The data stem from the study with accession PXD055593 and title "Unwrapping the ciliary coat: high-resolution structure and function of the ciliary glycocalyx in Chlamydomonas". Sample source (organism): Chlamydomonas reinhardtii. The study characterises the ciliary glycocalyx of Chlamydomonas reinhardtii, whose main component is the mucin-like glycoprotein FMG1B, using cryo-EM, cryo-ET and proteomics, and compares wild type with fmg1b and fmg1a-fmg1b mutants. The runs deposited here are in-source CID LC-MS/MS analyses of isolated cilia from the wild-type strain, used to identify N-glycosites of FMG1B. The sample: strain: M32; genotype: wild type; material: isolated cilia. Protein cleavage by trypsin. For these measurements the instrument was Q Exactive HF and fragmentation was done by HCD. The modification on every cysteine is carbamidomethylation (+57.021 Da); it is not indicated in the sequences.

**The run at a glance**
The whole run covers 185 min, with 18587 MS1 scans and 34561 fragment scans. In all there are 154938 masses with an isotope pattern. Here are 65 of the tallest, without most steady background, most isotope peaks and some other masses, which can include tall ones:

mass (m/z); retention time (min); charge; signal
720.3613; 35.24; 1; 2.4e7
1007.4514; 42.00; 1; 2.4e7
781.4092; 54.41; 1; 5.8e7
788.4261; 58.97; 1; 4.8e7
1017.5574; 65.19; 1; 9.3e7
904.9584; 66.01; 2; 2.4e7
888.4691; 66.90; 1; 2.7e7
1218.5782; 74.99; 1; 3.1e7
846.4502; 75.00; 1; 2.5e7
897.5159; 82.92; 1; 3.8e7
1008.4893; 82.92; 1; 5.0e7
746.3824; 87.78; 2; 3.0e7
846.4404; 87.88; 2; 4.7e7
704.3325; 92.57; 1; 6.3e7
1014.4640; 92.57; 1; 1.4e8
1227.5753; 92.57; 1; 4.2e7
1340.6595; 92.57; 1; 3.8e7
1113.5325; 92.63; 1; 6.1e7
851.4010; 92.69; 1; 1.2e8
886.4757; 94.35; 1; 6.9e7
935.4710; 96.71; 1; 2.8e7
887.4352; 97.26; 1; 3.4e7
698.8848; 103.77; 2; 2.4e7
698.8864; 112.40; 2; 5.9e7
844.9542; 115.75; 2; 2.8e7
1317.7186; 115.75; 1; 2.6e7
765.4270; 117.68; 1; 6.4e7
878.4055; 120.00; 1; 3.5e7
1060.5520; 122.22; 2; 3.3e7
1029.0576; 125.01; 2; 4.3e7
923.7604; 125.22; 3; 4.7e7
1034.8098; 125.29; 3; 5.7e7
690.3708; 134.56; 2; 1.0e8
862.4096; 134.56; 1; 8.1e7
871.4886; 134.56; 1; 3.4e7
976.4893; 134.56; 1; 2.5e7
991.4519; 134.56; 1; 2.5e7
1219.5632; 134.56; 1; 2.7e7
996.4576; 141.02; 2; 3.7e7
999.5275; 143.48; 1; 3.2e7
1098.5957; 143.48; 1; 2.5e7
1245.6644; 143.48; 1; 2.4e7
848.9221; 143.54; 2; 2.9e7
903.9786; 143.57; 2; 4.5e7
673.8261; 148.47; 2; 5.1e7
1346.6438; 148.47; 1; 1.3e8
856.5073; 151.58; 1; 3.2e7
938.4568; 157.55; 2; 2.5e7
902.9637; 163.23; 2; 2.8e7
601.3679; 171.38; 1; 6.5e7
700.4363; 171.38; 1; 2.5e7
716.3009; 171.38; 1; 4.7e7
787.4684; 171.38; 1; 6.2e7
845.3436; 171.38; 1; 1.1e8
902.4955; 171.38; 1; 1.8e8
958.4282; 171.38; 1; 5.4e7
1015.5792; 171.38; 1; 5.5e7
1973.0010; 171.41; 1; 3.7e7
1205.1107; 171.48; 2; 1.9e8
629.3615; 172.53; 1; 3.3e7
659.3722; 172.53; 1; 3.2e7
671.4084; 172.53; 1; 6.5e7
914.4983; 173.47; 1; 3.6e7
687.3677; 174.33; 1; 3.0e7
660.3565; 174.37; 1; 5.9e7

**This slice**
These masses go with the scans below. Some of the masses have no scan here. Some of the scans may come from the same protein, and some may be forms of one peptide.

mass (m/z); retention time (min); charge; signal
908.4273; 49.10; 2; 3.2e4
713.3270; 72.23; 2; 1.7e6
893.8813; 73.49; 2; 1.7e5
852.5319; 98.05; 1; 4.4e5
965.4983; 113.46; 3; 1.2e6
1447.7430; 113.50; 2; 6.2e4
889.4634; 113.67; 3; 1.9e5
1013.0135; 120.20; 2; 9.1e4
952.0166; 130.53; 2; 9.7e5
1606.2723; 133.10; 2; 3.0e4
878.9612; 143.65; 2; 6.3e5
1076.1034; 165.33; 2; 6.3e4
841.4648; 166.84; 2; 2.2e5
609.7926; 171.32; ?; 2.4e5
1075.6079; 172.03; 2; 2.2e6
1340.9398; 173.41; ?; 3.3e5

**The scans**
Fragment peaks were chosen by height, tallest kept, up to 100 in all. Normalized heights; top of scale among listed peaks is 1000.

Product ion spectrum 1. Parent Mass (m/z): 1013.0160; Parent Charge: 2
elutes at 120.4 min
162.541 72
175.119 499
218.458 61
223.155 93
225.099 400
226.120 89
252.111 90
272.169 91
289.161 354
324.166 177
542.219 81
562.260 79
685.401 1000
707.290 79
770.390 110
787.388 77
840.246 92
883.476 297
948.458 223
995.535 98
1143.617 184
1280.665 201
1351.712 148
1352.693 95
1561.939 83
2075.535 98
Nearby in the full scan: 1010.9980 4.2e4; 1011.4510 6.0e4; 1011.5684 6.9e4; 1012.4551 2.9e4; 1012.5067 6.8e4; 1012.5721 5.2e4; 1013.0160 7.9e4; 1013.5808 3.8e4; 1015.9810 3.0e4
Candidate sequences: {"GASSDAALAHNAAVLLSADNR isolated at M+1": "90%"}
Fragment matches:
175.119 → y1
289.161 → y2
542.219 → b7-H2O
562.260 → y5
1143.617 → y11
1280.665 → y12
1351.712 → y13

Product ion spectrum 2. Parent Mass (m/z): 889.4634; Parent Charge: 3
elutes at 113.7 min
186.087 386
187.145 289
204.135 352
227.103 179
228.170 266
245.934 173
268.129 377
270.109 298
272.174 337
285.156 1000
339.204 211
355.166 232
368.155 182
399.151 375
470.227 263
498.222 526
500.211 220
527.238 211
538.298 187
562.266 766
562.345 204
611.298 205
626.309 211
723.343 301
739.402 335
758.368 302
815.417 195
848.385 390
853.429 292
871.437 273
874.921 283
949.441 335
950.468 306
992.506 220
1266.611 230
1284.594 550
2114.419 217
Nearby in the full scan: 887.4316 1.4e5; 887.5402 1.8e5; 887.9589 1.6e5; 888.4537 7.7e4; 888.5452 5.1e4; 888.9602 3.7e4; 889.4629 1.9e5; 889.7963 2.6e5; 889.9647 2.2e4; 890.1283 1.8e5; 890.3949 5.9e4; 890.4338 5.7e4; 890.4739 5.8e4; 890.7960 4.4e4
Candidate sequences: {"QGVVKPGDEVIFLPTHTTANPCTGK": "90%"}
Protein: Elongation factor Tu, chloroplastic (CHLRE_12g498600v5, A0A2K3D3E1)
Fragment matches:
186.087 → b2
204.135 → y2
268.129 → b3-NH3
270.109 → int. PGD
285.156 → b3
399.151 → int. PGDE
498.222 → int. PGDEV
562.266 → y5
848.385 → y8
949.441 → y9
992.506 → b10-NH3
1284.594 → y12

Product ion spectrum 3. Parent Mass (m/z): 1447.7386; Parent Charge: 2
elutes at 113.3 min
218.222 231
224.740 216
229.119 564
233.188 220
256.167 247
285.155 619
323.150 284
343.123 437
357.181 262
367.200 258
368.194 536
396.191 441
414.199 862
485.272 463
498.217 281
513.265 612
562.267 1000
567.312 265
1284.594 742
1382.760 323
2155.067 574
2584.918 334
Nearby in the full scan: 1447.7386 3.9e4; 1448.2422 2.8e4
Candidate sequences: {"VEQGVVKPGDEVIFLPTHTTANPCTGK": "90%"}
Protein: Elongation factor Tu, chloroplastic (CHLRE_12g498600v5, A0A2K3D3E1)
Fragment matches:
229.119 → b2
256.167 → int. GVV
285.155 → int. QGV
357.181 → b3
396.191 → b4-H2O
414.199 → b4
485.272 → a5
513.265 → b5
562.267 → y5
1284.594 → y12
2155.067 → y20

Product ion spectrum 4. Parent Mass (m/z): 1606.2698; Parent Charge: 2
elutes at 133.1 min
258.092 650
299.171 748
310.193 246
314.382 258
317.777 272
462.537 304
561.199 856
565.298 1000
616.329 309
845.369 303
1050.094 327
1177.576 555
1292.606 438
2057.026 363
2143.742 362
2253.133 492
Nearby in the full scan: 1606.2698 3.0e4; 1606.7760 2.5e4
Candidate sequences: {"LANVPCTSDPVSTNTFTLDNGNIVDTTTSR isolated at M+1": "60%"}
Protein: Polycystin cation channel PKD1/PKD2 domain-containing protein (CHLRE_17g715300v5, A0A2K3CPX6), if the peptide is right
Fragment matches:
258.092 → int. PC
299.171 → b3
561.199 → int. PCTSD
565.298 → y5
1177.576 → y11
1292.606 → y12
2253.133 → y21

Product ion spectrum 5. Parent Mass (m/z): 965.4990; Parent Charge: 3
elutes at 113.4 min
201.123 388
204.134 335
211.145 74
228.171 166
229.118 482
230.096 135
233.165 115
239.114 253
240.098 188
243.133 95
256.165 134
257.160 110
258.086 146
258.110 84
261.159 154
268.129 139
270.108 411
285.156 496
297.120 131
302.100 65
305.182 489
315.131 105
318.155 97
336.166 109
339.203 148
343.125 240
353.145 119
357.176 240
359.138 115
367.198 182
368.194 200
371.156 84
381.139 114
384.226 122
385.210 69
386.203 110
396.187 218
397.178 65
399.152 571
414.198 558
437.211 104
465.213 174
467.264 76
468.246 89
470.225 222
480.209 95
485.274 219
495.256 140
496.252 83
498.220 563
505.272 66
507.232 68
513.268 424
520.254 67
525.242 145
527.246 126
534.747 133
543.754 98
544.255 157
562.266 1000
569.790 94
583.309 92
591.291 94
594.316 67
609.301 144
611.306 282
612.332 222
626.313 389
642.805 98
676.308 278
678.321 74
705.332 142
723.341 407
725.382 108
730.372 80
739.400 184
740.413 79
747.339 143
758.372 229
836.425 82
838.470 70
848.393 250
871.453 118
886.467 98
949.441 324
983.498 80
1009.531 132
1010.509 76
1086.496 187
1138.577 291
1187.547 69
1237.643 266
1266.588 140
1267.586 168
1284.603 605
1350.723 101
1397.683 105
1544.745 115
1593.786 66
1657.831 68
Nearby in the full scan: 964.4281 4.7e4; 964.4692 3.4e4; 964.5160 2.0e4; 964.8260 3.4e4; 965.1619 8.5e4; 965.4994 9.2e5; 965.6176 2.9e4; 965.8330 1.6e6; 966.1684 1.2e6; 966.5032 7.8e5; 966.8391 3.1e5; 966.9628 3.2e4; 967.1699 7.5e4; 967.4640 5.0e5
Same neutral mass as scan 3, in a different charge state and at about the same time. Shared peaks include scan 3's b2, b3, b4, b5, y5 and y12.
Candidate sequences: {"VEQGVVKPGDEVIFLPTHTTANPCTGK": "99%"}
Protein: Elongation factor Tu, chloroplastic (CHLRE_12g498600v5, A0A2K3D3E1)
Fragment matches:
201.123 → a2
204.134 → y2
211.145 → int. LP
228.171 → int. VK
229.118 → b2
233.165 → int. IF-CO
239.114 → int. TH
240.098 → int. EQ-H2O
256.165 → int. GVV
258.110 → int. EQ
261.159 → int. IF
270.108 → int. PGD
285.156 → int. QGV
297.120 → int. EQG-H2O
302.100 → int. GDE
305.182 → y3
315.131 → int. EQG
318.155 → int. PTH-H2O
336.166 → int. PTH
357.176 → b3
359.138 → int. PCT
384.226 → int. QGVV
386.203 → a4
396.187 → b4-H2O
399.152 → int. PGDE
414.198 → b4
437.211 → int. PTHT
465.213 → y4
485.274 → a5
495.256 → b5-H2O
498.220 → int. PGDEV
505.272 → b10^2+
513.268 → b5
534.747 → y10-H2O^2+
543.754 → y10^2+
544.255 → y5-H2O
562.266 → y5
569.790 → b11^2+
609.301 → int. PTHTTA
611.306 → int. PGDEVI
612.332 → b6
642.805 → y12^2+
676.308 → y6
747.339 → y7
848.393 → y8
949.441 → y9
1009.531 → b10
1086.496 → y10
1138.577 → b11
1187.547 → y11
1237.643 → b12
1266.588 → y12-H2O
1267.586 → y12-NH3
1284.603 → y12
1350.723 → b13
1397.683 → y13
1544.745 → y14
1657.831 → y15

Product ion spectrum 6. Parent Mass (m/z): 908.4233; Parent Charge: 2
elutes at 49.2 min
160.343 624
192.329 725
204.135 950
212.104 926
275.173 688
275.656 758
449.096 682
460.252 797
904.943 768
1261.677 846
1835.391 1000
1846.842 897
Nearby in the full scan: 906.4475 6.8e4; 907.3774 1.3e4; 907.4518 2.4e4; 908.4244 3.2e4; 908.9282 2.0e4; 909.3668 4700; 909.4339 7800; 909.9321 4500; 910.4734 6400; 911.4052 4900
Candidate sequences: {"GPGASADTGVGTGEGAAGAGAGK": "55%"}
Protein: Uncharacterized protein (CHLRE_03g177650v5, A0A2K3DXH6), if the peptide is right
Fragment matches:
204.135 → y2
212.104 → b3
275.173 → y3
460.252 → y6

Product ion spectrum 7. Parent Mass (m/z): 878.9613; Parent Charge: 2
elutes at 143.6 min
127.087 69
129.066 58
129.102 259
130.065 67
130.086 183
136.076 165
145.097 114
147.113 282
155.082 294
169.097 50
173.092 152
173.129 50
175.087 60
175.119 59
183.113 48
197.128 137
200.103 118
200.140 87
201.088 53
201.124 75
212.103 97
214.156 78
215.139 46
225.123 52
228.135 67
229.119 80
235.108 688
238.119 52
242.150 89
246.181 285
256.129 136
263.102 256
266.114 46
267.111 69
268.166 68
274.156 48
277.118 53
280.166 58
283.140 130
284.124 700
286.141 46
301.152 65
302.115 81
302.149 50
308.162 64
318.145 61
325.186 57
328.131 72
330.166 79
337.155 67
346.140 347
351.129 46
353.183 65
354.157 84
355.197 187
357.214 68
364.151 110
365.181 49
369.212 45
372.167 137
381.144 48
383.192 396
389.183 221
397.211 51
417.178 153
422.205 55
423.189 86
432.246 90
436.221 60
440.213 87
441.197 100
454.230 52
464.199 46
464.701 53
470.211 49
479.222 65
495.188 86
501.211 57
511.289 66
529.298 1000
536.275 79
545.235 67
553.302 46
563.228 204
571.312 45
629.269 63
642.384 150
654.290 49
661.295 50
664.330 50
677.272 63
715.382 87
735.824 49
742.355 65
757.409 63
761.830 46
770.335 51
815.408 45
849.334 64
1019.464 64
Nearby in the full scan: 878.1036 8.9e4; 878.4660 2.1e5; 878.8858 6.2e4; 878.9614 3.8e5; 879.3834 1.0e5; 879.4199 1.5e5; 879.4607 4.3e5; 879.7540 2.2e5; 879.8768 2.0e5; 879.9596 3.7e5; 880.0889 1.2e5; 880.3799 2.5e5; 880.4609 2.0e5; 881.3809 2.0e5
Candidate sequences: {"DFTAQIQT[-18.0106]LDIPGEVK": "45%", "DFT[-18.0106]AQIQTLDIPGEVK": "35%"}
The site of the modification is ambiguous.
Protein: Elongation factor Tu, chloroplastic (CHLRE_12g498600v5, A0A2K3D3E1), if the peptide is right
Fragment matches, taking the likeliest candidate:
129.102 → y1-H2O
130.086 → y1-NH3
147.113 → y1
235.108 → a2
246.181 → y2
263.102 → b2
266.114 → int. PGE-H2O
268.166 → int. IPG
283.140 → int. TAQ-H2O
284.124 → int. PGE
286.141 → int. GEV
301.152 → int. TAQ
325.186 → int. IQT[-18.0106]
346.140 → b3-H2O
357.214 → y3-H2O
364.151 → b3
383.192 → int. DIPG
397.211 → int. IPGE
417.178 → b4-H2O
432.246 → y4
440.213 → int. QT[-18.0106]LD
511.289 → y5-H2O
529.298 → y5
545.235 → b5-H2O
642.384 → y6
757.409 → y7

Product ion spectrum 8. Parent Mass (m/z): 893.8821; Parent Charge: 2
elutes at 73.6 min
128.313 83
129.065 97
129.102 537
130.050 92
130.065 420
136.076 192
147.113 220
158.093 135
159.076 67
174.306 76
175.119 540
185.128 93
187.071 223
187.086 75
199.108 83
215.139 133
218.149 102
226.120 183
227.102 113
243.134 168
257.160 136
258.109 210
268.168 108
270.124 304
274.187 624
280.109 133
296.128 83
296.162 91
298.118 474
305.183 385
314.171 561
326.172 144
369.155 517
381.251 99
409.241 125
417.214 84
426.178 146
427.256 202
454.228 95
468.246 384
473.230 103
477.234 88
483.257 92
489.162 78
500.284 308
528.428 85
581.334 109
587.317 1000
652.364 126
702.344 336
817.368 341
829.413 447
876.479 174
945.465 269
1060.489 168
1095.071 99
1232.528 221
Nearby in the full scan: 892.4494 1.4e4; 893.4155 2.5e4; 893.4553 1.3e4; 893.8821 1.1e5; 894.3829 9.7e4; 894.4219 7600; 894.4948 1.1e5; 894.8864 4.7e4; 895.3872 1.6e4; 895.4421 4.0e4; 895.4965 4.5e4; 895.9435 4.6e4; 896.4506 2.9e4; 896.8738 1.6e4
Candidate sequences: {"[-17.0265]-QWAGEGDDKDDSPEVR": "99%"}
Protein: Polycystin cation channel PKD1/PKD2 domain-containing protein (CHLRE_17g715300v5, A0A2K3CPX6)
Fragment matches:
129.065 → int. AG
158.093 → y1-NH3
159.076 → int. GE-CO
175.119 → y1
187.071 → int. GE
199.108 → int. PE-CO
227.102 → int. PE
257.160 → y2-NH3
258.109 → int. AGE
270.124 → a2
274.187 → y2
280.109 → b2-H2O
298.118 → b2
326.172 → int. PEV
369.155 → b3
426.178 → b4
473.230 → y8^2+
483.257 → y4-NH3
500.284 → y4
587.317 → y5
702.344 → y6
817.368 → y7
945.465 → y8
1060.489 → y9
1232.528 → y11

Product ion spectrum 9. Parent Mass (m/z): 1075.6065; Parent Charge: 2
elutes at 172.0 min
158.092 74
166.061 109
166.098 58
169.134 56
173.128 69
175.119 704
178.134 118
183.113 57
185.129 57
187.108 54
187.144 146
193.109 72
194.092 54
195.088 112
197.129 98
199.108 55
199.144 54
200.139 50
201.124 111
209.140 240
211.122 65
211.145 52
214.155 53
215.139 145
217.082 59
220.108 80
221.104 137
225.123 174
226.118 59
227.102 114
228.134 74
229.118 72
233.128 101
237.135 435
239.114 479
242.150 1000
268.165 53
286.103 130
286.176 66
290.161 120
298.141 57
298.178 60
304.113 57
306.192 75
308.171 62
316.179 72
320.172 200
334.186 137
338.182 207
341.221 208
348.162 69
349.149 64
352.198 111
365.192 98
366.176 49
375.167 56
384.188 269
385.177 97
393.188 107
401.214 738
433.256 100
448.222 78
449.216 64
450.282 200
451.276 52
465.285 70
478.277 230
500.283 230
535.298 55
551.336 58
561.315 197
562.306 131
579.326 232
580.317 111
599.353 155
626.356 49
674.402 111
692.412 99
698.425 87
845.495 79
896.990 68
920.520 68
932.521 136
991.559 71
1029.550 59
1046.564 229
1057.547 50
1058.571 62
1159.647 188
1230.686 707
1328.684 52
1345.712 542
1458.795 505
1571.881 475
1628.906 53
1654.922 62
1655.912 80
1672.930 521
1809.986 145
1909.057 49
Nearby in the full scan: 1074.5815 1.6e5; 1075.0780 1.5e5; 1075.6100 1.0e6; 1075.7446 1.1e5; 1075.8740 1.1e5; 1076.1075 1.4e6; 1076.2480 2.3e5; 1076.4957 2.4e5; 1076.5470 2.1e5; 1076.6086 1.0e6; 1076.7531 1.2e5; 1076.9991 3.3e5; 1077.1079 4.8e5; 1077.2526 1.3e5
Candidate sequences: {"IQVHTLLDALNSFVVVPER": "99%"}
Protein: Elongation factor Tu, chloroplastic (CHLRE_12g498600v5, A0A2K3D3E1)
Fragment matches:
158.092 → y1-NH3
169.134 → int. VP-CO
175.119 → y1
185.129 → int. AL
187.144 → int. TL-CO
197.129 → int. VP
199.108 → int. PE-CO
199.144 → int. VV
200.139 → int. QV-CO
201.124 → int. LD-CO
209.140 → int. VH-CO
214.155 → a2
215.139 → int. TL
221.104 → int. HT-H2O
225.123 → b2-NH3
227.102 → int. PE
228.134 → int. QV
229.118 → int. LD
237.135 → int. VH
239.114 → int. HT
242.150 → b2
320.172 → int. VHT-H2O
334.186 → int. HTL-H2O
338.182 → int. VHT
341.221 → b3
349.149 → int. NSF
352.198 → int. HTL
365.192 → int. QVH
384.188 → y3-NH3
401.214 → y3
448.222 → int. NSFV
450.282 → a4
465.285 → int. HTLL
478.277 → b4
500.283 → y4
561.315 → b5-H2O
579.326 → b5
599.353 → y5
674.402 → b6-H2O
692.412 → b6
698.425 → y6
845.495 → y7
896.990 → y16-NH3^2+
920.520 → b8
932.521 → y8
991.559 → b9
1046.564 → y9
1159.647 → y10
1230.686 → y11
1328.684 → y12-NH3
1345.712 → y12
1458.795 → y13
1571.881 → y14
1654.922 → y15-H2O
1655.912 → y15-NH3
1672.930 → y15
1809.986 → y16
1909.057 → y17

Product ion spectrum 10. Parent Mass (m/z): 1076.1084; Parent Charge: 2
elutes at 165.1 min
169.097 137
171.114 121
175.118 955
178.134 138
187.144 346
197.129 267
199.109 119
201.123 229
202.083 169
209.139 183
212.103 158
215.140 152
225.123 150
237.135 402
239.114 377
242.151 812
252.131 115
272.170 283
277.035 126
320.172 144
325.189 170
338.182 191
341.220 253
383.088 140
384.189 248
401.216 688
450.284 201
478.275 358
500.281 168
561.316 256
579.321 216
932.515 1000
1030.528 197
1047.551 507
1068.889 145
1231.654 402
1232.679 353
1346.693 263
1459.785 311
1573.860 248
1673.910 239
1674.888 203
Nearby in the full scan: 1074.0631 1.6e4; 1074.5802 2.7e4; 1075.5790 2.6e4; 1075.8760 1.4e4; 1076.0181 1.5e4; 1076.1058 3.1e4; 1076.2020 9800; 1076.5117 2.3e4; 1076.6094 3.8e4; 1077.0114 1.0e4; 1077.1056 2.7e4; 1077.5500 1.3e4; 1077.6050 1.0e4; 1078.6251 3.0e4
Relative to scan 9, the neutral mass is about 1.00 Da heavier. The peaks in common include that scan's b2, b3, b4, b5, y1, y3, y4 and y8. Shifted by that mass: scan 9's y9 to 1047.551, y12 to 1346.693, y13 to 1459.785, y15 to 1673.910.
Candidate sequences: {"IQVHTLLDALN[+0.9840]SFVVVPER": "99%"}
Protein: Elongation factor Tu, chloroplastic (CHLRE_12g498600v5, A0A2K3D3E1)
Fragment matches:
175.118 → y1
187.144 → int. TL-CO
197.129 → int. VP
209.139 → int. VH-CO
215.140 → int. TL
225.123 → b2-NH3
237.135 → int. VH
239.114 → int. HT
242.151 → b2
320.172 → int. VHT-H2O
338.182 → int. VHT
341.220 → b3
384.189 → y3-NH3
401.216 → y3
450.284 → a4
478.275 → b4
500.281 → y4
561.316 → b5-H2O
579.321 → b5
932.515 → y8
1030.528 → y9-NH3
1047.551 → y9
1231.654 → y11
1346.693 → y12
1459.785 → y13
1673.910 → y15

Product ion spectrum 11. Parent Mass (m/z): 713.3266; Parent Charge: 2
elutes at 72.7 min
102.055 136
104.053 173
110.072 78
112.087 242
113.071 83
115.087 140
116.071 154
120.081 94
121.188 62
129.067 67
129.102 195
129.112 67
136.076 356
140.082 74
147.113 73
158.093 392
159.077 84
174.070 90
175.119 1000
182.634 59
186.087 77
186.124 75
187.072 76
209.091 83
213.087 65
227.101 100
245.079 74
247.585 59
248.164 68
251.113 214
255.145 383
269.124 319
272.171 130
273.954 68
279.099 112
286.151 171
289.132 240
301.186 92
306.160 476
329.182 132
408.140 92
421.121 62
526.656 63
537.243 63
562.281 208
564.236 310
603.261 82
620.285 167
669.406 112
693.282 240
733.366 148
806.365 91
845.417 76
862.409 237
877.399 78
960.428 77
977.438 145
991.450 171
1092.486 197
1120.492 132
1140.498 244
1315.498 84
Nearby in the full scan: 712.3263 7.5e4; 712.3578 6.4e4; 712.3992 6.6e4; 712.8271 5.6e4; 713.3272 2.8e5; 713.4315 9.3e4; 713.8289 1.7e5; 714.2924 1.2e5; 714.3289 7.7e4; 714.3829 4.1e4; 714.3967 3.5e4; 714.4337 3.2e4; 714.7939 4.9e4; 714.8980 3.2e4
Candidate sequences: {"ERYDEIANEMR": "99%"}
Protein: Elongation factor Tu, chloroplastic (CHLRE_12g498600v5, A0A2K3D3E1)
Fragment matches:
102.055 → a1
104.053 → immonium M
112.087 → immonium R-NH3
129.112 → immonium R
136.076 → immonium Y
158.093 → y1-NH3
175.119 → y1
186.087 → int. AN
269.124 → b2-NH3
279.099 → int. YD
286.151 → b2
289.132 → y2-NH3
306.160 → y2
408.140 → int. YDE
564.236 → b4
603.261 → y5-NH3
620.285 → y5
693.282 → b5
733.366 → y6
806.365 → b6
862.409 → y7
877.399 → b7
977.438 → y8
991.450 → b8
1120.492 → b9
1140.498 → y9

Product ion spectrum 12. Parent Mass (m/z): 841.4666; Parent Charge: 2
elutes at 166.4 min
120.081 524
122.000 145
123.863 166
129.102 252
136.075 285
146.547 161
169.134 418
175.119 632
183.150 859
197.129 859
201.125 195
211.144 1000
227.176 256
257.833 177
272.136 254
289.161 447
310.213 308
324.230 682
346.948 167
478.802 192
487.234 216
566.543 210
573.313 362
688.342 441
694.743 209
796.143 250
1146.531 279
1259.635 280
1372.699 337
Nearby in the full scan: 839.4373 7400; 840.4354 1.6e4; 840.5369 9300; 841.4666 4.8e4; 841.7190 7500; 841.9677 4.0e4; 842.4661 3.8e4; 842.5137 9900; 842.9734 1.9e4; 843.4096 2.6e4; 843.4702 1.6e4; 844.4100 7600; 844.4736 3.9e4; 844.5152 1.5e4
Candidate sequences: {"VPILLETIDDLGNNR": "99%"}
Protein: Uncharacterized protein (CHLRE_07g321400v5, A0A2K3DJ22)
Fragment matches:
169.134 → a2
175.119 → y1
183.150 → int. PI-CO
197.129 → b2
211.144 → int. PI
227.176 → int. IL
272.136 → y2-NH3
289.161 → y2
310.213 → b3
324.230 → int. PIL
573.313 → y5
688.342 → y6
1146.531 → y10
1259.635 → y11
1372.699 → y12

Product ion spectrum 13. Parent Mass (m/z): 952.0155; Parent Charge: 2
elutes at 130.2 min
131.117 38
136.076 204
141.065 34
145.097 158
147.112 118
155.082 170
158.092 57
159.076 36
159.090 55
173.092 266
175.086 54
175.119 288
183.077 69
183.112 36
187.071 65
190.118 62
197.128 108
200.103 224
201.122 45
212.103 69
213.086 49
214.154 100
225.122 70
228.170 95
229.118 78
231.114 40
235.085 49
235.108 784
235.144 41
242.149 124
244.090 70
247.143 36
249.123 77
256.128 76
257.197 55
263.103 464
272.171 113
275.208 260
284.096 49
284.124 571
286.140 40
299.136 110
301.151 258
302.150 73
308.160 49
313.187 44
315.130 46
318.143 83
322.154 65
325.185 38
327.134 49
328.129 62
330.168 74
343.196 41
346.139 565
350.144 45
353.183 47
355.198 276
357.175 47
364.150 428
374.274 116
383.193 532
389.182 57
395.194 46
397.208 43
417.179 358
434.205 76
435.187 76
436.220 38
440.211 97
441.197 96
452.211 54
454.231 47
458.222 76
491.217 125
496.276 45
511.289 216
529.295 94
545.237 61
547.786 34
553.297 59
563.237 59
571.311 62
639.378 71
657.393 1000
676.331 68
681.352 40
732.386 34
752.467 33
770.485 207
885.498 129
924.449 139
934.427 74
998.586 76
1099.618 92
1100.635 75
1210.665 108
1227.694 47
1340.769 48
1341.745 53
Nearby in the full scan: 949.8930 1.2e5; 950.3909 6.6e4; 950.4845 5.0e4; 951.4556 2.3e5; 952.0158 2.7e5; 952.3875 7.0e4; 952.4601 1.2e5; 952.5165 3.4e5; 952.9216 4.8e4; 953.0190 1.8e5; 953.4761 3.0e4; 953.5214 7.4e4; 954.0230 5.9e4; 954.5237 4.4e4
Candidate sequences: {"DFTAQIQTLDIPGEVKK": "99%"}
Protein: Elongation factor Tu, chloroplastic (CHLRE_12g498600v5, A0A2K3D3E1)
Fragment matches:
145.097 → int. TA-CO
147.112 → y1
155.082 → int. PG
159.076 → int. GE-CO
173.092 → int. TA
187.071 → int. GE
200.103 → int. AQ
201.122 → int. LD-CO
214.154 → int. QI-CO
228.170 → int. VK
229.118 → int. LD
231.114 → int. FT-H2O
235.108 → a2
242.149 → int. QI
249.123 → int. FT
257.197 → y2-H2O
263.103 → b2
275.208 → y2
284.124 → int. PGE
286.140 → int. GEV
301.151 → int. TAQ
313.187 → int. AQI
325.185 → int. IQT-H2O
343.196 → int. IQT
346.139 → b3-H2O
364.150 → b3
374.274 → y3
383.193 → int. DIPG
397.208 → int. IPGE
417.179 → b4-H2O
435.187 → b4
458.222 → int. QTLD
511.289 → int. PGEVK
545.237 → b5-H2O
563.237 → b5
639.378 → y6-H2O
657.393 → y6
676.331 → b6
752.467 → y7-H2O
770.485 → y7
885.498 → y8
998.586 → y9
1099.618 → y10
1210.665 → y11-NH3
1227.694 → y11
1340.769 → y12

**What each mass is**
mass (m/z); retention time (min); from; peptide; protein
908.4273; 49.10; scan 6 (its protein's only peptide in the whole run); GPGASADTGVGTGEGAAGAGAGK (uncertain); Uncharacterized protein (A0A2K3DXH6), if the peptide is right (rests on one peptide)
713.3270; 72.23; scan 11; ERYDEIANEMR; Elongation factor Tu, chloroplastic (A0A2K3D3E1)
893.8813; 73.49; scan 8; [-17.0265]-QWAGEGDDKDDSPEVR; Polycystin cation channel PKD1/PKD2 domain-containing protein (A0A2K3CPX6)
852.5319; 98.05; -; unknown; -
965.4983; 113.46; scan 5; VEQGVVKPGDEVIFLPTHTTANPCTGK; Elongation factor Tu, chloroplastic (A0A2K3D3E1)
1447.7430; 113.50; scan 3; VEQGVVKPGDEVIFLPTHTTANPCTGK; Elongation factor Tu, chloroplastic (A0A2K3D3E1)
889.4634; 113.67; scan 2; QGVVKPGDEVIFLPTHTTANPCTGK; Elongation factor Tu, chloroplastic (A0A2K3D3E1)
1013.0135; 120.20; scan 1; GASSDAALAHNAAVLLSADNR isolated at M+1; -
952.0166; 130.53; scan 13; DFTAQIQTLDIPGEVKK; Elongation factor Tu, chloroplastic (A0A2K3D3E1)
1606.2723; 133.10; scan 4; LANVPCTSDPVSTNTFTLDNGNIVDTTTSR isolated at M+1 (uncertain); Polycystin cation channel PKD1/PKD2 domain-containing protein (A0A2K3CPX6), if the peptide is right
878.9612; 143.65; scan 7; DFTAQIQT[-18.0106]LDIPGEVK (only a guess); Elongation factor Tu, chloroplastic (A0A2K3D3E1), if the peptide is right
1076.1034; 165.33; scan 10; IQVHTLLDALN[+0.9840]SFVVVPER; Elongation factor Tu, chloroplastic (A0A2K3D3E1)
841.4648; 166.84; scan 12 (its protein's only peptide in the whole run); VPILLETIDDLGNNR; Uncharacterized protein (A0A2K3DJ22) (rests on one peptide)
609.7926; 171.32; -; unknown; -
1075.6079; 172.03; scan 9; IQVHTLLDALNSFVVVPER; Elongation factor Tu, chloroplastic (A0A2K3D3E1)
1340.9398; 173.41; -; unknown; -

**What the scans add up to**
- Scans 2, 3, 5, 9, 10, 11 and 13: 5 peptides of Elongation factor Tu, chloroplastic (CHLRE_12g498600v5, A0A2K3D3E1). These scans cover residues 211-221, 274-292, 319-345 and 397-413 of its 502 residues. Scan 7 may belong here too.